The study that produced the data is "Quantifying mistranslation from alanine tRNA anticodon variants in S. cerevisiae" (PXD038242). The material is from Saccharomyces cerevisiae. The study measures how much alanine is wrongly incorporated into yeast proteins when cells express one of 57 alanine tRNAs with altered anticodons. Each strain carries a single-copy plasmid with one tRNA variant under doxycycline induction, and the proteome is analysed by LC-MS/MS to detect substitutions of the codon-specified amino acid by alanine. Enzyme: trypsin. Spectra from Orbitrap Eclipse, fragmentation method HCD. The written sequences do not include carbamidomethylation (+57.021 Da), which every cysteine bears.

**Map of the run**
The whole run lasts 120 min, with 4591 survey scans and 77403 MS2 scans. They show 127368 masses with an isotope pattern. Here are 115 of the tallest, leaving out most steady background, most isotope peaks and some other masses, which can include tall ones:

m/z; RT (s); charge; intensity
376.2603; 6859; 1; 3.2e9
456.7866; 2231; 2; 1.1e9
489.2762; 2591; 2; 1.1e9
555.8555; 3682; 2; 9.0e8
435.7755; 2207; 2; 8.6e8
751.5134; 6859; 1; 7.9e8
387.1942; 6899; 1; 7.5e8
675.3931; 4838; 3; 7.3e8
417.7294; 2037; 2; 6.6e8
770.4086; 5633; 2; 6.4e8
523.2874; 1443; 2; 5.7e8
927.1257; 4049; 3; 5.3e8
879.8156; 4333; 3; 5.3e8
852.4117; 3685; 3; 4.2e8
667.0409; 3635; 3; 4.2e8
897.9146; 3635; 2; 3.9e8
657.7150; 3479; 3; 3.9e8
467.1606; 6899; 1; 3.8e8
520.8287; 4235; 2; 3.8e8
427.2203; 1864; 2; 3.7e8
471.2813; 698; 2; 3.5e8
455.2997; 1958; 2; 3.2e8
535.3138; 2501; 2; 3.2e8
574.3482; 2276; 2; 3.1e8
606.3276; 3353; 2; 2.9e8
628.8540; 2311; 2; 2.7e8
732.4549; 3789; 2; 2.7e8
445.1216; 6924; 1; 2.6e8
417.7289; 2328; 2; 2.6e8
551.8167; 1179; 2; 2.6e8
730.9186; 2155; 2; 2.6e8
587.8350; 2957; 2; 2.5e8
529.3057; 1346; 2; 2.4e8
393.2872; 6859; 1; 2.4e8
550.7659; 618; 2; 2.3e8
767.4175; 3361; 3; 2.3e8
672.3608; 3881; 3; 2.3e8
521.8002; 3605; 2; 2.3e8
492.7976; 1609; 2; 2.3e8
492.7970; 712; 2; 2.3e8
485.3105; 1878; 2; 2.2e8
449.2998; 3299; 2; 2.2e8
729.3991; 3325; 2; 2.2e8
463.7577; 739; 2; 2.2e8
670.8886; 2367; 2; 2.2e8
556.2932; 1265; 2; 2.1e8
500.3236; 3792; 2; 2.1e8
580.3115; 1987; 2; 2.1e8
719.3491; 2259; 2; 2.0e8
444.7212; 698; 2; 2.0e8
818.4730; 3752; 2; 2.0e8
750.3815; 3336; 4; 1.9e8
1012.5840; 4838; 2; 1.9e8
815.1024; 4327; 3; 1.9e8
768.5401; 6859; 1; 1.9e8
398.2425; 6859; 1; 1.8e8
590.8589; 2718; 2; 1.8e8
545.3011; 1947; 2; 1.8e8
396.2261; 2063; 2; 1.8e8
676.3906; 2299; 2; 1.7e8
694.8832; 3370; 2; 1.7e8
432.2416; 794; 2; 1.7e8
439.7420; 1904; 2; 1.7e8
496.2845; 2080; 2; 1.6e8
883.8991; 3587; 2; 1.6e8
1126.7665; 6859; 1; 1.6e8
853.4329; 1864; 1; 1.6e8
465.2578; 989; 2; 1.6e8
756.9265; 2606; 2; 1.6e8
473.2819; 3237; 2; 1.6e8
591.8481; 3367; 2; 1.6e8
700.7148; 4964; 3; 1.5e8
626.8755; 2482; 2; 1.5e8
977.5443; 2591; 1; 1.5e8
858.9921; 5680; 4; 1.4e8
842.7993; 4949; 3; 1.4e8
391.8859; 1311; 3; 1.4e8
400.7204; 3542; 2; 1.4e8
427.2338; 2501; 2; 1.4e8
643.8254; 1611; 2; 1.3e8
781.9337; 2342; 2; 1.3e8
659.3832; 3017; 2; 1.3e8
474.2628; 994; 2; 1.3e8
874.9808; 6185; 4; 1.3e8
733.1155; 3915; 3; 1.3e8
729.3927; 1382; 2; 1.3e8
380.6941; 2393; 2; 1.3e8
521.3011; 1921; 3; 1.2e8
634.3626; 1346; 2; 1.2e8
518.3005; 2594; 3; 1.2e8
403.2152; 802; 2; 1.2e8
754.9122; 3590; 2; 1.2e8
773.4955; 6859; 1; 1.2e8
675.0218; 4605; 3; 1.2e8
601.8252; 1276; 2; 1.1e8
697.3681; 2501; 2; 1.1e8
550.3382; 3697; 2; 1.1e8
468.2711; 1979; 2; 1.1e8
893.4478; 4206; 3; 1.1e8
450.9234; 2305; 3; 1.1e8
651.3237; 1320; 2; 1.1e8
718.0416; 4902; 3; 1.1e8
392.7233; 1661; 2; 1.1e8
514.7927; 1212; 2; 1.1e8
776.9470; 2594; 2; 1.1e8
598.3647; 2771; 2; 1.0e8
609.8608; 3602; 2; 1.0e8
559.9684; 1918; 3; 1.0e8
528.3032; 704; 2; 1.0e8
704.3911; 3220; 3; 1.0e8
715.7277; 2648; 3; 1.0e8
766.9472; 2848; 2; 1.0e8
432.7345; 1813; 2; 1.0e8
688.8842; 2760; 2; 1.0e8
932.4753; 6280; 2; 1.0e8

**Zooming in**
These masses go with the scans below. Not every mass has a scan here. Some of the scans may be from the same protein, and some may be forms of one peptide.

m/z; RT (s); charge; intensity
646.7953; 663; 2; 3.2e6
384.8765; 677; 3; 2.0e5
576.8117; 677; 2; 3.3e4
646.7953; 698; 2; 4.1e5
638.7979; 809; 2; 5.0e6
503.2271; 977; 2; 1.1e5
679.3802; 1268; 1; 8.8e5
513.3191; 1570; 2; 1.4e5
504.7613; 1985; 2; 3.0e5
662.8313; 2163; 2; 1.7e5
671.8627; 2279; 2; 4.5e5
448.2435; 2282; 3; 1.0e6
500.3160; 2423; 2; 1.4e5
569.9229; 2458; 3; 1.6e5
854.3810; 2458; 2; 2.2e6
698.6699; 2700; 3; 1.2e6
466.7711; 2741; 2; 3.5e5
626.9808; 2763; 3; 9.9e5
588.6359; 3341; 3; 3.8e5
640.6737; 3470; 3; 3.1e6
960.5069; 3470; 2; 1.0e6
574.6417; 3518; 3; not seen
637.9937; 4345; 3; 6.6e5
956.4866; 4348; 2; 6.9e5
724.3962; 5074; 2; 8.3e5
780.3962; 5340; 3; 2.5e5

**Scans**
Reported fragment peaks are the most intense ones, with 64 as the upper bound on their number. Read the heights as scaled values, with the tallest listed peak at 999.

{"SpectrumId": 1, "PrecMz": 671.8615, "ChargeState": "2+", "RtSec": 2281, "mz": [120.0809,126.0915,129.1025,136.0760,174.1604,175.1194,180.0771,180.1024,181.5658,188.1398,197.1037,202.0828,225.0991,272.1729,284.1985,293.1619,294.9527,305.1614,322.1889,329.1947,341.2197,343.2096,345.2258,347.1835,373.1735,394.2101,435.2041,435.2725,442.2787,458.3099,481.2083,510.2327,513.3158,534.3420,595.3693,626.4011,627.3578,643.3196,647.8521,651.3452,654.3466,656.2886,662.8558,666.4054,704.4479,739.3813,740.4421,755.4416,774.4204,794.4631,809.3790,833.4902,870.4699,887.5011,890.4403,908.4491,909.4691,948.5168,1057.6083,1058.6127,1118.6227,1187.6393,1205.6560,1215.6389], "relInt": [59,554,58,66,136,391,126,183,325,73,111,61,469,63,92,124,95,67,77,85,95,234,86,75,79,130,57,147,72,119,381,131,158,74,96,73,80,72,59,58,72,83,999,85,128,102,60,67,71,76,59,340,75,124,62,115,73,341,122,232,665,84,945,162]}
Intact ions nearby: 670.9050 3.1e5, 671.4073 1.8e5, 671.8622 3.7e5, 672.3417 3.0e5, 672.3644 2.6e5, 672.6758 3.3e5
Peptide call: HSK[Acetyl]DEK[Acetyl]VIFR - 0.90
Source protein: AMP deaminase (AMD1, P15274)
Peak identities: 175.1194 y1, 322.1889 y2, 435.2725 y3, 534.3420 y4, 704.4479 y5, 833.4902 y6, 948.5168 y7, 1118.6227 y8, 1205.6560 y9, 225.0991 b2, 510.2327 b4, 809.3790 b6, 908.4491 b7, 305.1614 y2-NH3, 1187.6393 y9-H2O, 890.4403 b7-H2O, 197.1037 a2, 662.8558 precursor-H2O++, 373.1735 internal-SK[Acetyl]D, 120.0809 imm. F, 126.0915 imm. K(ac)-NH3

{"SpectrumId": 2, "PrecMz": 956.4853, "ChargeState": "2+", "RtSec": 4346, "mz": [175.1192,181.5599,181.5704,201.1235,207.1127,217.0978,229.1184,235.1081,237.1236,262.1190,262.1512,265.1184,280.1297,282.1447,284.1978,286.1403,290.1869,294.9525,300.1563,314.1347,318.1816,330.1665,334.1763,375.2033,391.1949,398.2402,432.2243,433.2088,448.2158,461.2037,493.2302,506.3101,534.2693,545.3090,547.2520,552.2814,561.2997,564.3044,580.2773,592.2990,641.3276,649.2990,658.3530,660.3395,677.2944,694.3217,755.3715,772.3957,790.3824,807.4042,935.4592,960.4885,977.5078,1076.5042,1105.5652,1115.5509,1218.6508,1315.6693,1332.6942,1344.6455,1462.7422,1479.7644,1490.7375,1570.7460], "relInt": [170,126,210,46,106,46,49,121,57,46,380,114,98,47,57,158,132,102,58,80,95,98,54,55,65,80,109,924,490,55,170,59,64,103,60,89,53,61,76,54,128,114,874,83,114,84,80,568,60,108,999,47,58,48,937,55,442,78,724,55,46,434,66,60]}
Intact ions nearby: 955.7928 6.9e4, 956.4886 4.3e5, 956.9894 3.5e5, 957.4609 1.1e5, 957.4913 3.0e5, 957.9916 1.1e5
Peptide call: FDK[Acetyl]FNLK[Acetyl]YNPIGESR - 0.90
Source protein: AMP deaminase (AMD1, P15274)
Peak identities: 175.1192 y1, 262.1512 y2, 391.1949 y3, 448.2158 y4, 561.2997 y5, 658.3530 y6, 772.3957 y7, 935.4592 y8, 1105.5652 y9, 1218.6508 y10, 1332.6942 y11, 1479.7644 y12, 433.2088 b3, 580.2773 b4, 694.3217 b5, 807.4042 b6, 977.5078 b7, 641.3276 y6-NH3, 755.3715 y7-NH3, 1315.6693 y11-NH3, 1462.7422 y12-NH3, 677.2944 b5-NH3, 790.3824 b6-NH3, 960.4885 b7-NH3, 235.1081 a2, 552.2814 a4, 262.1190 internal-FN, 282.1447 internal-IGE-H2O, 284.1978 internal-LK[Acetyl], 286.1403 internal-DK[Acetyl], 290.1869 internal-K[Acetyl]F-CO, 300.1563 internal-IGE, 318.1816 internal-K[Acetyl]F, 334.1763 internal-K[Acetyl]Y, 375.2033 internal-FNL, 398.2402 internal-NLK[Acetyl], 432.2243 internal-K[Acetyl]FN, 545.3090 internal-K[Acetyl]FNL, 547.2520 internal-DK[Acetyl]FN

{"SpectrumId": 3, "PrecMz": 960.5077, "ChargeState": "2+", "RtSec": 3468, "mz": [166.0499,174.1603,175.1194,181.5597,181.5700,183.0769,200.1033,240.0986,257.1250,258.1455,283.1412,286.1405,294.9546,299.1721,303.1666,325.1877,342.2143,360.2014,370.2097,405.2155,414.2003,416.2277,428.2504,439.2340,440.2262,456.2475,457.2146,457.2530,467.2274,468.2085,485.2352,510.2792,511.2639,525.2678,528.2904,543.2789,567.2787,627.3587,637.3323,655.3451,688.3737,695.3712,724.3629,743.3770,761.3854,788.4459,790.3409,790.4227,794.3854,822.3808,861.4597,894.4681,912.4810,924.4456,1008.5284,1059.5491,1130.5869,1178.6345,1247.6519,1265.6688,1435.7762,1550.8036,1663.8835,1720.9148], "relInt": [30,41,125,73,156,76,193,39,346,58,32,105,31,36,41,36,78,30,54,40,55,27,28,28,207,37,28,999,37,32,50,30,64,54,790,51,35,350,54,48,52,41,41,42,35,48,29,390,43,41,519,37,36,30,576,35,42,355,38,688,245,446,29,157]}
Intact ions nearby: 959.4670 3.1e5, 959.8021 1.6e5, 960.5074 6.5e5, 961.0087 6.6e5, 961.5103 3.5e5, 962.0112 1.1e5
Peptide call: AQGIDK[Acetyl]SK[Acetyl]FAYVAPGQR - 0.90
Source protein: Dicarboxylic amino acid permease (DIP5, P53388)
Peak identities: 175.1194 y1, 360.2014 y3, 457.2530 y4, 528.2904 y5, 627.3587 y6, 790.4227 y7, 861.4597 y8, 1008.5284 y9, 1178.6345 y10, 1265.6688 y11, 1435.7762 y12, 1550.8036 y13, 1663.8835 y14, 1720.9148 y15, 200.1033 b2, 257.1250 b3, 370.2097 b4, 485.2352 b5, 655.3451 b6, 912.4810 b8, 1059.5491 b9, 1130.5869 b10, 440.2262 y4-NH3, 511.2639 y5-NH3, 1247.6519 y11-H2O, 183.0769 b2-NH3, 240.0986 b3-NH3, 467.2274 b5-H2O, 468.2085 b5-NH3, 637.3323 b6-H2O, 724.3629 b7-H2O, 894.4681 b8-H2O, 342.2143 a4, 258.1455 internal-K[Acetyl]S, 283.1412 internal-PGQ, 286.1405 internal-DK[Acetyl], 299.1721 internal-QGI, 325.1877 internal-VAPG, 405.2155 internal-SK[Acetyl]F, 414.2003 internal-QGID, 428.2504 internal-K[Acetyl]SK[Acetyl], 456.2475 internal-GIDK[Acetyl], 543.2789 internal-DK[Acetyl]SK[Acetyl]

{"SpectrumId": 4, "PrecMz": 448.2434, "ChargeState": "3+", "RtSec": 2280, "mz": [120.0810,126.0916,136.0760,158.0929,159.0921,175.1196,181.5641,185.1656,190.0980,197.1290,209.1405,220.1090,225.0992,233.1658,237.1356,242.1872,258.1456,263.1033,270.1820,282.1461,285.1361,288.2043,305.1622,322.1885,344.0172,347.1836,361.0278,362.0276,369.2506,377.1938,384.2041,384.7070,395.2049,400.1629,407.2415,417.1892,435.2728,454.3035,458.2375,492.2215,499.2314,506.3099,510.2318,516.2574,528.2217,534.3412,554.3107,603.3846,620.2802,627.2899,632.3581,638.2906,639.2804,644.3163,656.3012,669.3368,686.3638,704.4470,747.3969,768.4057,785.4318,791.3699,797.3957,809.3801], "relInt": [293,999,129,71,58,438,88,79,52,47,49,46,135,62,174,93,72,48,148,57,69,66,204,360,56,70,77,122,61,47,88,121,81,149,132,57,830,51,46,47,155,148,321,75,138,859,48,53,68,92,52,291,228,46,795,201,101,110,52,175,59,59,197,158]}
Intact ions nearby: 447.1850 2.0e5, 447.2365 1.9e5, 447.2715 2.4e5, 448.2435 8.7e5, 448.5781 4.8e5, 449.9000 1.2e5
The same neutral mass as scan 1, in a different charge state and at about the same time. The peaks in common include that scan's b2, b4, b6, y1, y2, y3, y4 and y5.
Peptide call: HSK[Acetyl]DEK[Acetyl]VIFR - 0.90
Source protein: AMP deaminase (AMD1, P15274)
Peak identities: 175.1196 y1, 322.1885 y2, 435.2728 y3, 534.3412 y4, 704.4470 y5, 225.0992 b2, 395.2049 b3, 510.2318 b4, 639.2804 b5, 809.3801 b6, 158.0929 y1-NH3, 305.1622 y2-NH3, 377.1938 b3-H2O, 492.2215 b4-H2O, 791.3699 b6-H2O, 242.1872 internal-K[Acetyl]V-CO, 258.1456 internal-SK[Acetyl], 270.1820 internal-K[Acetyl]V, 120.0810 imm. F, 126.0916 imm. K(ac)-NH3

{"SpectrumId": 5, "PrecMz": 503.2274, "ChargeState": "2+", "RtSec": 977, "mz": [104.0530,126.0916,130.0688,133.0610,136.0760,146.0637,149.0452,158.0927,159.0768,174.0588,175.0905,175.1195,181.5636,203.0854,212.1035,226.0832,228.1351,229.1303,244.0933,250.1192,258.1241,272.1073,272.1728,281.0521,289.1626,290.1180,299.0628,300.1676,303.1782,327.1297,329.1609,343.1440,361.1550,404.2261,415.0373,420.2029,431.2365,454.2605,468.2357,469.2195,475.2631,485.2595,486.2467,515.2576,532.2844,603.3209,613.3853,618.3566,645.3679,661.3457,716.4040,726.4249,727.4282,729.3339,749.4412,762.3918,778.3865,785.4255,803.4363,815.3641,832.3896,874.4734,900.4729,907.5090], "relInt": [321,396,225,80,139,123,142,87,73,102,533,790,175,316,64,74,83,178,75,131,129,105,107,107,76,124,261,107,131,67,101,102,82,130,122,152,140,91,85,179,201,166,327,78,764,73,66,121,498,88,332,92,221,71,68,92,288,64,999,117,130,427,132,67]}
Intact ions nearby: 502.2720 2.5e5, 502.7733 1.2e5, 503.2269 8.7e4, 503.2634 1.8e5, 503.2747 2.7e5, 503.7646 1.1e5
Peptide call: [Acetyl]-MDNQATQR - 0.99
Source protein: AMP deaminase (AMD1, P15274)
Peak identities: 175.1195 y1, 303.1782 y2, 404.2261 y3, 475.2631 y4, 603.3209 y5, 832.3896 y7, 174.0588 b1, 158.0927 y1-NH3, 229.1303 y4-H2O++, 815.3641 y7-NH3, 146.0637 a1, 104.0530 imm. M
Apparently also in the isolation window: MASAITQQR (2+), giving 203.0854 b2, 290.1180 b3, 361.1550 b4, 431.2365 y3, 532.2844 y4, 645.3679 y5, 716.4040 y6, 803.4363 y7, 874.4734 y8

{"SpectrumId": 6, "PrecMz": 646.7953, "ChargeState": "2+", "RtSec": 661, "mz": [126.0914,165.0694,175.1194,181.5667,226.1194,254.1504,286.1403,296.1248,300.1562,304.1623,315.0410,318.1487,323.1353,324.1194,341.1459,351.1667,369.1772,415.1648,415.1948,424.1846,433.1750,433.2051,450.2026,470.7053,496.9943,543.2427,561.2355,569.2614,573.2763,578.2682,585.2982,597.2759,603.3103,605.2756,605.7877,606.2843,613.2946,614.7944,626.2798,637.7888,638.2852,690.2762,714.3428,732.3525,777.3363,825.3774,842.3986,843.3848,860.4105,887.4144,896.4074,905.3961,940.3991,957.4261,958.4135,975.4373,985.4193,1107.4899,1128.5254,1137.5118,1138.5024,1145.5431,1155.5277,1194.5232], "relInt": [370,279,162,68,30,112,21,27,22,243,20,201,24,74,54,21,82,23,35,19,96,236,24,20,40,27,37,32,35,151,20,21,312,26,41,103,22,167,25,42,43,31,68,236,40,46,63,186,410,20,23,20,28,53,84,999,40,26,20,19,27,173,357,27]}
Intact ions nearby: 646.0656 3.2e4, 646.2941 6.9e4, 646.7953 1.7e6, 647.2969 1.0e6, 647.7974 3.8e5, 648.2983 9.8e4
Peptide call: M[Oxidation]K[Acetyl]DQEK[Acetyl]EER - 0.90
Source protein: Dicarboxylic amino acid permease (DIP5, P53388)
Peak identities: 175.1194 y1, 304.1623 y2, 433.2051 y3, 603.3103 y4, 732.3525 y5, 860.4105 y6, 975.4373 y7, 1145.5431 y8, 573.2763 y8++, 318.1487 b2, 433.1750 b3, 561.2355 b4, 690.2762 b5, 415.1948 y3-H2O, 585.2982 y4-H2O, 714.3428 y5-H2O, 842.3986 y6-H2O, 843.3848 y6-NH3, 957.4261 y7-H2O, 958.4135 y7-NH3, 1128.5254 y8-NH3, 254.1504 b2-CH4SO, 369.1772 b3-CH4SO, 415.1648 b3-H2O, 626.2798 b5-CH4SO, 614.7944 precursor-CH4SO++, 637.7888 precursor-H2O++, 638.2852 precursor-NH3++, 286.1403 internal-K[Acetyl]D, 300.1562 internal-EK[Acetyl], 543.2427 internal-K[Acetyl]DQE, 126.0914 imm. K(ac)-NH3

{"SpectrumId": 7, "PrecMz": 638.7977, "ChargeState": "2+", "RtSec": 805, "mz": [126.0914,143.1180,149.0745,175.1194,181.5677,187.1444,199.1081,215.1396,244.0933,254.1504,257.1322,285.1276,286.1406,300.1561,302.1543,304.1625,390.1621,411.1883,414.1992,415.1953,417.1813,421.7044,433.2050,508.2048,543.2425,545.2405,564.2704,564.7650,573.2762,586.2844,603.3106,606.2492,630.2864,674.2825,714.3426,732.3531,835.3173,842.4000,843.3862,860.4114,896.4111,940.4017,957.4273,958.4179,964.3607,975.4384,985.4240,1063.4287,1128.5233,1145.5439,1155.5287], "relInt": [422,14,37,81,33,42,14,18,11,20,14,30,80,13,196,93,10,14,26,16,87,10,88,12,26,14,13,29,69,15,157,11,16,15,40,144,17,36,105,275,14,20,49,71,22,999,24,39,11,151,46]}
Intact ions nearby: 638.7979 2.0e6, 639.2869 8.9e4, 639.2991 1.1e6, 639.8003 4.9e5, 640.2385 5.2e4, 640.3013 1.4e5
Compared with scan 6, this peptide measures about 16.00 Da lighter. Recurring here: that scan's y2, y3, y4, y5, y6, y7, y8 and y8++. Moved by the same mass: scan 6's b2 to 302.1543, b3 to 417.1813, b4 to 545.2405, b5 to 674.2825.
Peptide call: MK[Acetyl]DQEK[Acetyl]EER - 0.90
Source protein: Dicarboxylic amino acid permease (DIP5, P53388)
Peak identities: 175.1194 y1, 304.1625 y2, 433.2050 y3, 603.3106 y4, 732.3531 y5, 860.4114 y6, 975.4384 y7, 1145.5439 y8, 573.2762 y8++, 302.1543 b2, 417.1813 b3, 545.2405 b4, 674.2825 b5, 415.1953 y3-H2O, 586.2844 y4-NH3, 714.3426 y5-H2O, 842.4000 y6-H2O, 843.3862 y6-NH3, 421.7044 y6-H2O++, 957.4273 y7-H2O, 958.4179 y7-NH3, 1128.5233 y8-NH3, 564.2704 y8-H2O++, 564.7650 y8-NH3++, 285.1276 b2-NH3, 630.2864 precursor-NH3++, 244.0933 internal-DQ, 286.1406 internal-K[Acetyl]D, 300.1561 internal-EK[Acetyl], 414.1992 internal-K[Acetyl]DQ, 543.2425 internal-K[Acetyl]DQE, 126.0914 imm. K(ac)-NH3, 143.1180 imm. K(ac)

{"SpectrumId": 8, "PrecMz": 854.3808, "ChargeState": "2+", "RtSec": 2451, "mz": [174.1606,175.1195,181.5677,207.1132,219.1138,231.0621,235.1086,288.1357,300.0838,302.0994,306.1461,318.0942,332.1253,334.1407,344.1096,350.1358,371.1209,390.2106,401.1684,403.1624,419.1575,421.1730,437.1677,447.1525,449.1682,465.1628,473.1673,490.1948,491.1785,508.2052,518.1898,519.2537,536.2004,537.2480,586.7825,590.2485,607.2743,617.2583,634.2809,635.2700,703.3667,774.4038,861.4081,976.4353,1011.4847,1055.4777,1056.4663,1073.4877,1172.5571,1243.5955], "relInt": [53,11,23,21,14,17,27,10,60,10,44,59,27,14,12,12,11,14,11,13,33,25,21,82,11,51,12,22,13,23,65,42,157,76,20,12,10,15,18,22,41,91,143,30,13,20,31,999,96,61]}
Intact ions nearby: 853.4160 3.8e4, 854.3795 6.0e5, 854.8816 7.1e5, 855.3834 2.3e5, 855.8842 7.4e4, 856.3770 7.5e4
Peptide call: DDSFAVPDGK[Acetyl]DENTR - 0.99
Source protein: Dicarboxylic amino acid permease (DIP5, P53388)
Peak identities: 175.1195 y1, 390.2106 y3, 519.2537 y4, 634.2809 y5, 861.4081 y7, 976.4353 y8, 1073.4877 y9, 537.2480 y9++, 1172.5571 y10, 586.7825 y10++, 1243.5955 y11, 231.0621 b2, 318.0942 b3, 465.1628 b4, 536.2004 b5, 635.2700 b6, 1055.4777 y9-H2O, 300.0838 b3-H2O, 447.1525 b4-H2O, 518.1898 b5-H2O, 617.2583 b6-H2O, 1056.4663 b10-H2O, 437.1677 a4, 508.2052 a5, 607.2743 a6, 207.1132 internal-SF-CO, 219.1138 internal-FA, 235.1086 internal-SF, 288.1357 internal-SFA-H2O, 306.1461 internal-SFA, 332.1253 internal-DSF-H2O, 350.1358 internal-DSF, 421.1730 internal-DSFA

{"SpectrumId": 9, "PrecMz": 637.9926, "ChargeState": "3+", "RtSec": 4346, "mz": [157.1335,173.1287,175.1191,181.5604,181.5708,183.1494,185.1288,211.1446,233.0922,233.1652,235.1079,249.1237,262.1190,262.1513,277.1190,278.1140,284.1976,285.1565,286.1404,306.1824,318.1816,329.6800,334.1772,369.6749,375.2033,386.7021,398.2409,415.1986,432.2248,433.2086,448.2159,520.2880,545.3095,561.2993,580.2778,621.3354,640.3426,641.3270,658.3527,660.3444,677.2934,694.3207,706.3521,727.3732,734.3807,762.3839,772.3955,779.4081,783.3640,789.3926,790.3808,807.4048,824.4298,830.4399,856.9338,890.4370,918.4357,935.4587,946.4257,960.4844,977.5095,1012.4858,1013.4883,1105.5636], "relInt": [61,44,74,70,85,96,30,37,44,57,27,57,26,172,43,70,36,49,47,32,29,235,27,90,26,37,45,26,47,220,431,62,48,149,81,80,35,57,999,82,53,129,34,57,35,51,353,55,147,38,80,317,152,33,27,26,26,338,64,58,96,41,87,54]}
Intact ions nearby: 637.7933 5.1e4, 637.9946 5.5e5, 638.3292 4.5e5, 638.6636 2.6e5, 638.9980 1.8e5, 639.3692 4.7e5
The same neutral mass as scan 2, in a different charge state and at about the same time. Shared peaks include scan 2's y1, y2, y4, y5, y6, y7, y8 and y9.
Peptide call: FDK[Acetyl]FNLK[Acetyl]YNPIGESR - 0.85
Source protein: AMP deaminase (AMD1, P15274)
Peak identities: 175.1191 y1, 262.1513 y2, 448.2159 y4, 561.2993 y5, 658.3527 y6, 329.6800 y6++, 772.3955 y7, 386.7021 y7++, 935.4587 y8, 1105.5636 y9, 433.2086 b3, 580.2778 b4, 694.3207 b5, 807.4048 b6, 977.5095 b7, 640.3426 y6-H2O, 641.3270 y6-NH3, 918.4357 y8-NH3, 415.1986 b3-H2O, 677.2934 b5-NH3, 789.3926 b6-H2O, 790.3808 b6-NH3, 960.4844 b7-NH3, 235.1079 a2, 779.4081 a6, 183.1494 internal-PI-CO, 211.1446 internal-PI, 262.1190 internal-FN, 278.1140 internal-YN, 284.1976 internal-LK[Acetyl], 286.1404 internal-DK[Acetyl], 306.1824 internal-K[Acetyl]Y-CO, 318.1816 internal-K[Acetyl]F, 334.1772 internal-K[Acetyl]Y, 375.2033 internal-FNL, 398.2409 internal-NLK[Acetyl], 432.2248 internal-K[Acetyl]FN, 545.3095 internal-K[Acetyl]FNL

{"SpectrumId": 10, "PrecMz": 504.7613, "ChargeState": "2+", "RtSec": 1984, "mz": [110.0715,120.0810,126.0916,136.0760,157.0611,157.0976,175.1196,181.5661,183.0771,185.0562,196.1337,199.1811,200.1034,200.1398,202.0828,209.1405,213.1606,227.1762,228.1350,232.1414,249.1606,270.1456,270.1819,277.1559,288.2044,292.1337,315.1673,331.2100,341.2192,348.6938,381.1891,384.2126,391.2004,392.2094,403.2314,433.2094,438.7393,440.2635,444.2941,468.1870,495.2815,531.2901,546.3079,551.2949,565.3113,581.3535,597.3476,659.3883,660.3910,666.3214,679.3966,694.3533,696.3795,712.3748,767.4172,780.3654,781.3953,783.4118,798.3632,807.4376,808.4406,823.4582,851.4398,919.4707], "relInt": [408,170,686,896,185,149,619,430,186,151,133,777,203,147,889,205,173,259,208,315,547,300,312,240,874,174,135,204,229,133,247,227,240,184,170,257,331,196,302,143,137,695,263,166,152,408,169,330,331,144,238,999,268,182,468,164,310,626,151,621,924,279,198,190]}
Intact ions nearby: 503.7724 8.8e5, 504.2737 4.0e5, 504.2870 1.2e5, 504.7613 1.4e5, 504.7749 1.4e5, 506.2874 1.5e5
Peptide call: SNLYQDIR - 0.99
Source protein: rRNA biogenesis protein RRP36 (RRP36, Q12481)
Peak identities: 175.1196 y1, 288.2044 y2, 403.2314 y3, 531.2901 y4, 694.3533 y5, 807.4376 y6, 202.0828 b2, 315.1673 b3, 185.0562 b2-NH3, 391.2004 internal-NLY, 136.0760 imm. Y

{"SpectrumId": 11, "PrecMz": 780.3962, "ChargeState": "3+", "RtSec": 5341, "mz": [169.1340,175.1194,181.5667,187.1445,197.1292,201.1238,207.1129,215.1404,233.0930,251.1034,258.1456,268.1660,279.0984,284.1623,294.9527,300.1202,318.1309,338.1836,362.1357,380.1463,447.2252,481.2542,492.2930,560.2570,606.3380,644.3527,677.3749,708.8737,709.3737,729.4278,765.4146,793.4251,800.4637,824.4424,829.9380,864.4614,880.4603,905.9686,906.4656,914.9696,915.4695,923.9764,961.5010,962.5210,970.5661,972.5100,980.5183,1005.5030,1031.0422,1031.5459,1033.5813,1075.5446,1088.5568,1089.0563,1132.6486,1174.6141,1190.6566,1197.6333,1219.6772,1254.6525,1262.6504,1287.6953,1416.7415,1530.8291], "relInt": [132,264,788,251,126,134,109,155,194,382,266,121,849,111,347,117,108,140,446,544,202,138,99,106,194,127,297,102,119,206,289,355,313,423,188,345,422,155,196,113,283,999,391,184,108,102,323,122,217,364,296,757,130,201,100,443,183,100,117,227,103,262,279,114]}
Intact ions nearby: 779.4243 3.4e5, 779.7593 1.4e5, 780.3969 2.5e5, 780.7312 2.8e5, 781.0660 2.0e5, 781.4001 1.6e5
Peptide call: YDTLSTELELVNHFANFK[Acetyl]R - 0.99
Source protein: AMP deaminase (AMD1, P15274)
Peak identities: 175.1194 y1, 492.2930 y3, 606.3380 y4, 677.3749 y5, 824.4424 y6, 961.5010 y7, 481.2542 y7++, 1075.5446 y8, 1174.6141 y9, 1287.6953 y10, 644.3527 y10++, 1416.7415 y11, 708.8737 y11++, 765.4146 y12++, 829.9380 y13++, 880.4603 y14++, 923.9764 y15++, 980.5183 y16++, 1031.0422 y17++, 1088.5568 y18++, 279.0984 b2, 380.1463 b3, 914.9696 y15-H2O++, 915.4695 y15-NH3++, 362.1357 b3-H2O, 251.1034 a2, 187.1445 internal-TL-CO, 197.1292 internal-TL-H2O, 201.1238 internal-LS, 215.1404 internal-TL, 300.1202 internal-STE-H2O, 318.1309 internal-STE, 709.3737 y11++ isotope, 1031.5459 y17++ isotope, 1089.0563 y18++ isotope

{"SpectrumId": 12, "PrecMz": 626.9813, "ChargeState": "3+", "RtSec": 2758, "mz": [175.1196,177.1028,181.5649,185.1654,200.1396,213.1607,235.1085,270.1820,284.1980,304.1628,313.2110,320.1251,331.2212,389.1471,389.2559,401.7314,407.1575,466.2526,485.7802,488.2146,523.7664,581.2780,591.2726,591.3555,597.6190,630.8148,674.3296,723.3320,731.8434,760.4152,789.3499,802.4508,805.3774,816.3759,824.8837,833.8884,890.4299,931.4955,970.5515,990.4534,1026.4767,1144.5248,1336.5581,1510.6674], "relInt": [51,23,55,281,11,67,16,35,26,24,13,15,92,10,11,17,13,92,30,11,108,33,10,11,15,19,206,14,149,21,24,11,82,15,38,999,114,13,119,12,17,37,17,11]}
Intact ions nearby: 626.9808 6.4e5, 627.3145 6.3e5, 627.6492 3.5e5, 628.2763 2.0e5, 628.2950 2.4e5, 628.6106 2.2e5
Peptide call: VIGFDSVDDESK[Acetyl]VDRR - 0.99
Source protein: AMP deaminase (AMD1, P15274)
Peak identities: 175.1196 y1, 331.2212 y2, 802.4508 y6, 401.7314 y6++, 931.4955 y7, 466.2526 y7++, 523.7664 y8++, 581.2780 y9++, 630.8148 y10++, 674.3296 y11++, 731.8434 y12++, 805.3774 y13++, 833.8884 y14++, 890.4299 y15++, 213.1607 b2, 270.1820 b3, 313.2110 y2-H2O, 1144.5248 y9-NH3, 723.3320 y12-NH3++, 824.8837 y14-H2O++, 185.1654 a2, 320.1251 internal-GFD, 407.1575 internal-GFDS

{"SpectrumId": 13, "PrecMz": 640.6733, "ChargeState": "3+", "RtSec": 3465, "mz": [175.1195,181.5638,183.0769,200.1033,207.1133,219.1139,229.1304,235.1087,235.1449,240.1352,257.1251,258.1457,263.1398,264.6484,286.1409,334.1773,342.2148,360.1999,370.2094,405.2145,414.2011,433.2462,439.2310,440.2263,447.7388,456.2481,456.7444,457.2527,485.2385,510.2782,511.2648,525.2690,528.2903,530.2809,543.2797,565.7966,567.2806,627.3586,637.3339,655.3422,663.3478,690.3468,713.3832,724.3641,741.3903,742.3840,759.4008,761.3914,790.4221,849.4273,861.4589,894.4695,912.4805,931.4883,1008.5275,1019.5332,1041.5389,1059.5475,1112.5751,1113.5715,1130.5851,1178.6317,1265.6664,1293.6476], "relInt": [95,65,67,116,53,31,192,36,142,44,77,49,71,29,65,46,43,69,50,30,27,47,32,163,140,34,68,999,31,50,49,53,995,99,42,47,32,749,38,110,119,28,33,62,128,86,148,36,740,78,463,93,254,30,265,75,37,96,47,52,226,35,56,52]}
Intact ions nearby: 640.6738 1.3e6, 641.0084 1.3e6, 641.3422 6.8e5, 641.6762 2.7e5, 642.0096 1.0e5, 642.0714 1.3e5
The same neutral mass as scan 3, in a different charge state and at about the same time. Shared peaks include that scan's y4, y5, y6, y7, y8, y9, y10 and y11.
Peptide call: AQGIDK[Acetyl]SK[Acetyl]FAYVAPGQR - 0.90
Source protein: Dicarboxylic amino acid permease (DIP5, P53388)
Peak identities: 175.1195 y1, 360.1999 y3, 457.2527 y4, 229.1304 y4++, 528.2903 y5, 264.6484 y5++, 627.3586 y6, 790.4221 y7, 861.4589 y8, 1008.5275 y9, 1178.6317 y10, 1265.6664 y11, 200.1033 b2, 257.1251 b3, 370.2094 b4, 485.2385 b5, 655.3422 b6, 912.4805 b8, 456.7444 b8++, 1059.5475 b9, 530.2809 b9++, 1130.5851 b10, 565.7966 b10++, 1293.6476 b11, 440.2263 y4-NH3, 511.2648 y5-NH3, 183.0769 b2-NH3, 637.3339 b6-H2O, 724.3641 b7-H2O, 894.4695 b8-H2O, 447.7388 b8-H2O++, 1041.5389 b9-H2O, 1112.5751 b10-H2O, 342.2148 a4, 207.1133 internal-AY-CO, 219.1139 internal-FA, 235.1087 internal-AY, 235.1449 internal-YV-CO, 240.1352 internal-K[Acetyl]S-H2O, 258.1457 internal-K[Acetyl]S, 263.1398 internal-YV, 286.1409 internal-DK[Acetyl], 334.1773 internal-AYV, 405.2145 internal-SK[Acetyl]F, 414.2011 internal-QGID, 456.2481 internal-GIDK[Acetyl], 543.2797 internal-DK[Acetyl]SK[Acetyl], 1113.5715 b10-H2O isotope

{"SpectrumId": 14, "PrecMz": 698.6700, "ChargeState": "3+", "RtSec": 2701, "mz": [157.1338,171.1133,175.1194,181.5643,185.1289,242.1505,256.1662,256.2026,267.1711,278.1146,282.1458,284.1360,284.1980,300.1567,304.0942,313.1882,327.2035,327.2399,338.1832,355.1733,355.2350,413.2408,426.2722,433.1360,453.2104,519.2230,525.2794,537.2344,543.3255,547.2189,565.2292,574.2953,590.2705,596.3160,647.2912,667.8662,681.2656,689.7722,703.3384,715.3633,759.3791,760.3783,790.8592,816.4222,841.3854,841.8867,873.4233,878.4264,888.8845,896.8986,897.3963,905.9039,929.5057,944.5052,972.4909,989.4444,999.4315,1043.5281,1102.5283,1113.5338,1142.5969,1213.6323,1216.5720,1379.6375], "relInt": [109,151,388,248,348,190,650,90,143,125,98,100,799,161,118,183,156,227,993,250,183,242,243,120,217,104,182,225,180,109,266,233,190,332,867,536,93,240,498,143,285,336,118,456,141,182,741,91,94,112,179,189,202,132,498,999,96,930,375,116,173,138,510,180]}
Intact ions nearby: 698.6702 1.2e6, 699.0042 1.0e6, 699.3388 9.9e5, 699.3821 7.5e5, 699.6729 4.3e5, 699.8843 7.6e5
Peptide call: LK[Acetyl]ETSNYNIDNLGHDYR - 0.90; alternatively [Acetyl]-LKETSNYNIDNLGHDYR - 0.05
The site of the modification is ambiguous.
Source protein: GPI ethanolamine phosphate transferase 3 (GPI13, Q07830)
Peak identities, taking the likeliest candidate: 175.1194 y1, 338.1832 y2, 453.2104 y3, 590.2705 y4, 647.2912 y5, 760.3783 y6, 989.4444 y8, 1102.5283 y9, 1216.5720 y10, 1379.6375 y11, 790.8592 y13++, 841.3854 y14++, 905.9039 y15++, 284.1980 b2, 413.2408 b3, 715.3633 b6, 878.4264 b7, 896.8986 y15-H2O++, 897.3963 y15-NH3++, 267.1711 b2-NH3, 256.2026 a2, 171.1133 internal-LG, 278.1146 internal-NY, 282.1458 internal-K[Acetyl]E-H2O, 300.1567 internal-K[Acetyl]E, 841.8867 y14++ isotope

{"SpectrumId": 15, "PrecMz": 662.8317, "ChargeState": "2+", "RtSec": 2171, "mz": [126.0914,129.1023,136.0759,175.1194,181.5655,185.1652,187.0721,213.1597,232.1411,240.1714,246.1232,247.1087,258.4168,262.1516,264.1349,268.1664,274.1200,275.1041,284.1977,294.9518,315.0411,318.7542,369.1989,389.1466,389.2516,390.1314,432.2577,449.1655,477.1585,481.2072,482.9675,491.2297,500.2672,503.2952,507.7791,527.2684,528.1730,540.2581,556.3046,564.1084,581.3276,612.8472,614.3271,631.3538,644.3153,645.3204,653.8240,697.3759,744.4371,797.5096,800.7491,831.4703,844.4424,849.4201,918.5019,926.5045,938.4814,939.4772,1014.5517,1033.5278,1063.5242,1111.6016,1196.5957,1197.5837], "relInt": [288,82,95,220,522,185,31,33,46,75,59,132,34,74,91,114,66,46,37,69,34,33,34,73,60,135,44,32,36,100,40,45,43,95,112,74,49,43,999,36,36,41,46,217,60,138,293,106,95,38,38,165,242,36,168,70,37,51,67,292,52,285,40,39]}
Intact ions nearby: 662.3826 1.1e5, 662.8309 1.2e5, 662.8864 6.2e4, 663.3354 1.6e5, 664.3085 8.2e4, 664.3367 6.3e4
Peptide call: QYDSSIQNLTR - 0.99
Source protein: Kinetochore protein NDC80 (NDC80, P40460)
Peak identities: 175.1194 y1, 389.2516 y3, 503.2952 y4, 631.3538 y5, 744.4371 y6, 831.4703 y7, 918.5019 y8, 1033.5278 y9, 1196.5957 y10, 614.3271 y5-NH3, 274.1200 b2-H2O, 275.1041 b2-NH3, 389.1466 b3-H2O, 390.1314 b3-NH3, 477.1585 b4-NH3, 264.1349 a2, 653.8240 precursor-H2O++, 136.0759 imm. Y

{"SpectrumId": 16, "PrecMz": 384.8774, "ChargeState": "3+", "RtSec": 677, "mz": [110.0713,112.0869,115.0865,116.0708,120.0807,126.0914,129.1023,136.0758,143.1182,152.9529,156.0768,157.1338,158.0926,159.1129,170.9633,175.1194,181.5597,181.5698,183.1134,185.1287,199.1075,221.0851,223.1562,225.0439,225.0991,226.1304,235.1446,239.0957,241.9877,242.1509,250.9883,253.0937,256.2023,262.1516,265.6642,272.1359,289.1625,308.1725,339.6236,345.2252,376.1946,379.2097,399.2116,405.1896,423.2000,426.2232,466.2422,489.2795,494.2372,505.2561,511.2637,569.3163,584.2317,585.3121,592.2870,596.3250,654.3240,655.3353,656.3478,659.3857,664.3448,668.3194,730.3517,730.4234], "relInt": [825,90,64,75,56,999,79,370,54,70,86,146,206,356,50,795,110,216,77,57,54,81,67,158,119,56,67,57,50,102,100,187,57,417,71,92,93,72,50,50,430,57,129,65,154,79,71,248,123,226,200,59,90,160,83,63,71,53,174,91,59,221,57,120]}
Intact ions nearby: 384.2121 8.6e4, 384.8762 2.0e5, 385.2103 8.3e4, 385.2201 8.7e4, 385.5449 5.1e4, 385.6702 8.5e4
Peptide call: K[Acetyl]DHAK[Acetyl]ISNR - 0.85
Source protein: Golgin IMH1 (IMH1, Q06704)
Peak identities: 175.1194 y1, 289.1625 y2, 376.1946 y3, 489.2795 y4, 659.3857 y5, 730.4234 y6, 423.2000 b3, 494.2372 b4, 664.3448 b5, 158.0926 y1-NH3, 272.1359 y2-NH3, 405.1896 b3-H2O, 143.1182 a1, 466.2422 a4, 379.2097 internal-HAK[Acetyl], 110.0713 imm. H, 112.0869 imm. R-NH3, 126.0914 imm. K(ac)-NH3

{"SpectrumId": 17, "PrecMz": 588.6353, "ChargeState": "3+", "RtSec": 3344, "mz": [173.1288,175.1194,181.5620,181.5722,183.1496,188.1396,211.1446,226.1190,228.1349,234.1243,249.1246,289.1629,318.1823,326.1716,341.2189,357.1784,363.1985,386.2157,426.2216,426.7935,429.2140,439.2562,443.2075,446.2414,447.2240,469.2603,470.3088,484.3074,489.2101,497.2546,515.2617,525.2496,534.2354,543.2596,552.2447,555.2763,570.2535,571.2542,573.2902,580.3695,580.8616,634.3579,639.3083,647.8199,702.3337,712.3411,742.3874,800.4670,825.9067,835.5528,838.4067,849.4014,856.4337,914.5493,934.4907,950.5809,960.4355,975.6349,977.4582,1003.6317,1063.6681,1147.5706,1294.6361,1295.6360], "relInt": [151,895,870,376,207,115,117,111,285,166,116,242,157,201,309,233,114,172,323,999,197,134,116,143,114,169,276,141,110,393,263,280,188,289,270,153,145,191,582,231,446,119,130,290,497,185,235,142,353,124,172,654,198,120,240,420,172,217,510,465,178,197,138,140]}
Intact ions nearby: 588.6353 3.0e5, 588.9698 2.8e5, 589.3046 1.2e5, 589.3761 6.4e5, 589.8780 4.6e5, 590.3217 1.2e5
Peptide call: LGK[Acetyl]EFK[Acetyl]QFEFHNR - 0.90
Source protein: rRNA biogenesis protein RRP36 (RRP36, Q12481)
Peak identities: 175.1194 y1, 289.1629 y2, 426.2216 y3, 573.2902 y4, 702.3337 y5, 849.4014 y6, 977.4582 y7, 1147.5706 y8, 1294.6361 y9, 647.8199 y9++, 712.3411 y10++, 825.9067 y12++, 341.2189 b3, 555.2763 y4-H2O, 960.4355 y7-NH3, 639.3083 y9-NH3++, 357.1784 internal-GK[Acetyl]E, 429.2140 internal-K[Acetyl]EF-H2O, 446.2414 internal-FK[Acetyl]Q, 447.2240 internal-K[Acetyl]EF, 552.2447 internal-QFEF, 1295.6360 y9 isotope

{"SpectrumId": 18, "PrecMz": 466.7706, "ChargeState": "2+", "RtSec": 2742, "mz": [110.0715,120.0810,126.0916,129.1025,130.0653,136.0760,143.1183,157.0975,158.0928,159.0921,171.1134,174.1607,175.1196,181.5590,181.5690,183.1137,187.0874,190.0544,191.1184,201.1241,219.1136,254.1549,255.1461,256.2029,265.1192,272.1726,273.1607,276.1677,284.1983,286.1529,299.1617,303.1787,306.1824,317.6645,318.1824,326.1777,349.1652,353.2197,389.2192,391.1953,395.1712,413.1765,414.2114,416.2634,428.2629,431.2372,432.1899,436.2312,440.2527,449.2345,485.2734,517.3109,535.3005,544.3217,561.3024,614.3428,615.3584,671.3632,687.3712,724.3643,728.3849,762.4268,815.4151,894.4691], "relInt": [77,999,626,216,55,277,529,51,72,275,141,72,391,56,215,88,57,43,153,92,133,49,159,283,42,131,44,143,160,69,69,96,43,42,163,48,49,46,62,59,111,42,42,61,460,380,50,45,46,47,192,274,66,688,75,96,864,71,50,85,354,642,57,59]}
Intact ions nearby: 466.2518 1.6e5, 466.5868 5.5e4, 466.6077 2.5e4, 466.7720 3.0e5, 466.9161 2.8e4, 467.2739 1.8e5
Peptide call: GLFAIQQR - 0.99
Source protein: Proteasome assembly chaperone 2 (ADD66, P36040)
Peak identities: 175.1196 y1, 303.1787 y2, 431.2372 y3, 544.3217 y4, 615.3584 y5, 762.4268 y6, 171.1134 b2, 318.1824 b3, 389.2192 b4, 158.0928 y1-NH3, 286.1529 y2-NH3, 414.2114 y3-NH3, 143.1183 a2, 191.1184 internal-FA-CO, 219.1136 internal-FA, 120.0810 imm. F

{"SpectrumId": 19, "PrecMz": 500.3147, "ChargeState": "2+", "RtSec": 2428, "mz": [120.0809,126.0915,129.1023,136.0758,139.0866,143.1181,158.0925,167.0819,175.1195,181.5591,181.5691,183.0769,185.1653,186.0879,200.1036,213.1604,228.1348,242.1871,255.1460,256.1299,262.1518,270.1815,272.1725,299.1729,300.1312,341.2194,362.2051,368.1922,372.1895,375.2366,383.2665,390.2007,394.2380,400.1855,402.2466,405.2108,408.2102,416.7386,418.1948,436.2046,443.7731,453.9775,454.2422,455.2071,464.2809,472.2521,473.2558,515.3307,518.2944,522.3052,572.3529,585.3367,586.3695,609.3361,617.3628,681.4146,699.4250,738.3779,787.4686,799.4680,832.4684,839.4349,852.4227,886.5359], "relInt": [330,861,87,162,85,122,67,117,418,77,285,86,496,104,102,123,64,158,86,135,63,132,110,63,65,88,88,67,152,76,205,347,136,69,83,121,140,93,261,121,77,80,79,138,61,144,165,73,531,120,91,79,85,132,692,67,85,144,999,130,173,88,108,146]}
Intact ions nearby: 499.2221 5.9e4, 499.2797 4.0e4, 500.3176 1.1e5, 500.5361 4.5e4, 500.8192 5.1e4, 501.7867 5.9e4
Peptide call: LVK[Acetyl]VLTER - 0.99
Source protein: MIOREX complex component 1 (MRX1, P40050)
Peak identities: 175.1195 y1, 405.2108 y3, 518.2944 y4, 617.3628 y5, 787.4686 y6, 394.2380 y6++, 886.5359 y7, 443.7731 y7++, 213.1604 b2, 383.2665 b3, 158.0925 y1-NH3, 185.1653 a2, 126.0915 imm. K(ac)-NH3, 143.1181 imm. K(ac)

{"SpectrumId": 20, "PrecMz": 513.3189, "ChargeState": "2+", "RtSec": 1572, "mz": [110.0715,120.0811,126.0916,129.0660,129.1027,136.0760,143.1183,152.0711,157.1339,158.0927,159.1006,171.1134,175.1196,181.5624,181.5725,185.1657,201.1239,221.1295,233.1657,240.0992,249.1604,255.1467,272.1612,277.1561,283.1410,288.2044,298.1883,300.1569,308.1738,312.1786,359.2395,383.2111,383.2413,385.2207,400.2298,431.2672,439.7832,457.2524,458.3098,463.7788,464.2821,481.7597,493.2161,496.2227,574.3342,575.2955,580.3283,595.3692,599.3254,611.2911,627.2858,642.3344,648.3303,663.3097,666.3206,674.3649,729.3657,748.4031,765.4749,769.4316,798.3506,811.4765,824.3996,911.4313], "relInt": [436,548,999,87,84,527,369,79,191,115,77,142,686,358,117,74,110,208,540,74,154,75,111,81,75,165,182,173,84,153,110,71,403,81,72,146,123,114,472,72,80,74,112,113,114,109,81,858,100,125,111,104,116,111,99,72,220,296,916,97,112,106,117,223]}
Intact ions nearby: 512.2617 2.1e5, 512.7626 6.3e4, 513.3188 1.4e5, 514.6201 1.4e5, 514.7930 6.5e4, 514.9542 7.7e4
Peptide call: FIK[Acetyl]HK[Acetyl]LR - 0.90
Source protein: AMP deaminase (AMD1, P15274)
Peak identities: 175.1196 y1, 288.2044 y2, 458.3098 y3, 595.3692 y4, 298.1883 y4++, 765.4749 y5, 383.2413 y5++, 439.7832 y6++, 431.2672 b3, 158.0927 y1-NH3, 233.1657 a2, 308.1738 internal-K[Acetyl]H, 110.0715 imm. H, 120.0811 imm. F, 126.0916 imm. K(ac)-NH3, 143.1183 imm. K(ac)

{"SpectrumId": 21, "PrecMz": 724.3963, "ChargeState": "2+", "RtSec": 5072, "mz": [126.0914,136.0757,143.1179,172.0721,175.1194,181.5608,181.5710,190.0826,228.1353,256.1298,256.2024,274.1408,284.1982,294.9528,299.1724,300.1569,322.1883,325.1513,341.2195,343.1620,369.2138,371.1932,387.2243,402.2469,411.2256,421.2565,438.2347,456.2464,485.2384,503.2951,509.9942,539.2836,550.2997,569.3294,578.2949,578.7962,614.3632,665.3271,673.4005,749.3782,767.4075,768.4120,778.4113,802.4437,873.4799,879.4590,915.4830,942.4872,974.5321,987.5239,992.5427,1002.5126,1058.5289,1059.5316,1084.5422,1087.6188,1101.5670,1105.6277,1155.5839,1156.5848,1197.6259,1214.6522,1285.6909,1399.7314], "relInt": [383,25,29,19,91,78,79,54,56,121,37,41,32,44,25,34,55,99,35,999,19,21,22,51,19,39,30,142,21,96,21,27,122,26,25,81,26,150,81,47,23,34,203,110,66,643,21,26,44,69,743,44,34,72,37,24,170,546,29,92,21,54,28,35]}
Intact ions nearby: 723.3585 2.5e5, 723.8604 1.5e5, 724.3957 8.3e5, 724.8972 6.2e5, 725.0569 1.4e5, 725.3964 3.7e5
Peptide call: DGK[Acetyl]LLTLDEVFR - 0.99
Source protein: AMP deaminase (AMD1, P15274)
Peak identities: 175.1194 y1, 322.1883 y2, 421.2565 y3, 550.2997 y4, 665.3271 y5, 778.4113 y6, 879.4590 y7, 992.5427 y8, 1105.6277 y9, 343.1620 b3, 456.2464 b4, 569.3294 b5, 974.5321 y8-H2O, 1087.6188 y9-H2O, 325.1513 b3-H2O, 438.2347 b4-H2O, 228.1353 internal-GK[Acetyl], 256.2024 internal-K[Acetyl]L-CO, 284.1982 internal-K[Acetyl]L, 341.2195 internal-GK[Acetyl]L, 126.0914 imm. K(ac)-NH3, 143.1179 imm. K(ac)

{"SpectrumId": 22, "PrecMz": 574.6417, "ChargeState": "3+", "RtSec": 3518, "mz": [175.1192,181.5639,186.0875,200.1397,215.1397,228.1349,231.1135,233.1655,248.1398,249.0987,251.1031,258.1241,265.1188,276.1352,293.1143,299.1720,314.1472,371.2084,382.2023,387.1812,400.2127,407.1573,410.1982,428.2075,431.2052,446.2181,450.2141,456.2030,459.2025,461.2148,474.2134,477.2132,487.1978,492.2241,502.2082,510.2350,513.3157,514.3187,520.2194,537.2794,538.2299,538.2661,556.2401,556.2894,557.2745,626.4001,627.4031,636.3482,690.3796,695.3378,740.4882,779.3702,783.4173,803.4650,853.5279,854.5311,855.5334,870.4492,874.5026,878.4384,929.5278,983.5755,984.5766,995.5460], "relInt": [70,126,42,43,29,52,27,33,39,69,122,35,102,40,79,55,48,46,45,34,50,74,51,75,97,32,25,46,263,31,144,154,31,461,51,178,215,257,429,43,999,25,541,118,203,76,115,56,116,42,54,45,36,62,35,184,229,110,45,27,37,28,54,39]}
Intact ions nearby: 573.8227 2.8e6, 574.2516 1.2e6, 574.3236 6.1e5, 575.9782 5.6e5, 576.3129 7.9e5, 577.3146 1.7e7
Peptide call: FDK[Acetyl]STGK[Acetyl]ALDSSIIR - 0.30
Source protein: rRNA biogenesis protein RRP36 (RRP36, Q12481), if the peptide is right
Peak identities: 175.1192 y1, 690.3796 y6, 803.4650 y7, 874.5026 y8, 636.3482 y12-H2O++

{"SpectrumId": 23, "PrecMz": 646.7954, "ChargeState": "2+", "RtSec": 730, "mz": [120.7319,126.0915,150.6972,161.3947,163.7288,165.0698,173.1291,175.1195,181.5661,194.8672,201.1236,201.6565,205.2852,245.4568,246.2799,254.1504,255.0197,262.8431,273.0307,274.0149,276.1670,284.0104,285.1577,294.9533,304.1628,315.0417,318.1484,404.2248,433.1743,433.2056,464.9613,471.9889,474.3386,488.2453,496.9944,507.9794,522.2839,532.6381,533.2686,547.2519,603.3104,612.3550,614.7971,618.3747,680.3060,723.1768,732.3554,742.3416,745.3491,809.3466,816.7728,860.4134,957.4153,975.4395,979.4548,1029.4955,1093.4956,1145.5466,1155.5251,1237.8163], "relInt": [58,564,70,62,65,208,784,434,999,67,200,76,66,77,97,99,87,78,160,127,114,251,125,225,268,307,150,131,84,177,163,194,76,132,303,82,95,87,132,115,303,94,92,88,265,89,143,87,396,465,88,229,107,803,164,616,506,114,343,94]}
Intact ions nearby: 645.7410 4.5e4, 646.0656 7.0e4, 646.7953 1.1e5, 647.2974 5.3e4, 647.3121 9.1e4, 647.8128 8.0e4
Same precursor as scan 6. Shared peaks include scan 6's y1, y2, y3, y4, y5, y6, y7 and y8.
Peptide call: M[Oxidation]K[Acetyl]DQEK[Acetyl]EER - 0.90
Source protein: Dicarboxylic amino acid permease (DIP5, P53388)
Peak identities: 175.1195 y1, 304.1628 y2, 433.2056 y3, 603.3104 y4, 732.3554 y5, 860.4134 y6, 975.4395 y7, 1145.5466 y8, 318.1484 b2, 433.1743 b3, 254.1504 b2-CH4SO, 614.7971 precursor-CH4SO++, 126.0915 imm. K(ac)-NH3

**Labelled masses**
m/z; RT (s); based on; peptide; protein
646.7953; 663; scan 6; M[Oxidation]K[Acetyl]DQEK[Acetyl]EER; DIP5
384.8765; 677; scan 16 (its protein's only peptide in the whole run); K[Acetyl]DHAK[Acetyl]ISNR; IMH1 (rests on one peptide)
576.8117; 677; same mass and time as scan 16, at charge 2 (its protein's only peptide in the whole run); K[Acetyl]DHAK[Acetyl]ISNR; IMH1 (rests on one peptide)
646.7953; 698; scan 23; M[Oxidation]K[Acetyl]DQEK[Acetyl]EER; DIP5
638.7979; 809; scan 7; MK[Acetyl]DQEK[Acetyl]EER; DIP5
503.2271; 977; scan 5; [Acetyl]-MDNQATQR; AMD1
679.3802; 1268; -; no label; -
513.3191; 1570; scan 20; FIK[Acetyl]HK[Acetyl]LR; AMD1
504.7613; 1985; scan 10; SNLYQDIR; RRP36
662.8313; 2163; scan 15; QYDSSIQNLTR; NDC80
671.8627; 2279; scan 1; HSK[Acetyl]DEK[Acetyl]VIFR; AMD1
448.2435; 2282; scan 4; HSK[Acetyl]DEK[Acetyl]VIFR; AMD1
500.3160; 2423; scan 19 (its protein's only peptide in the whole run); LVK[Acetyl]VLTER; MRX1 (rests on one peptide)
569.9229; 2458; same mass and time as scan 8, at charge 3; DDSFAVPDGK[Acetyl]DENTR; DIP5
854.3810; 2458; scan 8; DDSFAVPDGK[Acetyl]DENTR; DIP5
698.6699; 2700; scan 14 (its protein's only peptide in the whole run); LK[Acetyl]ETSNYNIDNLGHDYR (site uncertain); GPI13 (rests on one peptide)
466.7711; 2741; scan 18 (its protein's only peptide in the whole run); GLFAIQQR; ADD66 (rests on one peptide)
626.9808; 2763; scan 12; VIGFDSVDDESK[Acetyl]VDRR; AMD1
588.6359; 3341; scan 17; LGK[Acetyl]EFK[Acetyl]QFEFHNR; RRP36
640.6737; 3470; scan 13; AQGIDK[Acetyl]SK[Acetyl]FAYVAPGQR; DIP5
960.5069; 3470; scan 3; AQGIDK[Acetyl]SK[Acetyl]FAYVAPGQR; DIP5
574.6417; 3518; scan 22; FDK[Acetyl]STGK[Acetyl]ALDSSIIR (only a guess); RRP36, if the peptide is right
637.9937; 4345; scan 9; FDK[Acetyl]FNLK[Acetyl]YNPIGESR; AMD1
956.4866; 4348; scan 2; FDK[Acetyl]FNLK[Acetyl]YNPIGESR; AMD1
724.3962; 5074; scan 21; DGK[Acetyl]LLTLDEVFR; AMD1
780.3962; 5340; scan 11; YDTLSTELELVNHFANFK[Acetyl]R; AMD1

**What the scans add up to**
- Scans 1, 2, 4, 5, 9, 11, 12, 20 and 21: 7 peptides of AMP deaminase (AMD1, P15274). These scans cover residues 1-8, 377-405, 431-445, 565-580 and 787-805 of its 810 residues.
- Scans 3, 6, 7, 8, 13 and 23: 3 peptides of Dicarboxylic amino acid permease (DIP5, P53388). These scans cover residues 67-81, 483-499 and 580-588 of its 608 residues.
- Scans 10 and 17: 2 peptides of rRNA biogenesis protein RRP36 (RRP36, Q12481). These scans cover residues 152-159 and 287-299 of its 300 residues. Scan 22 may belong here too.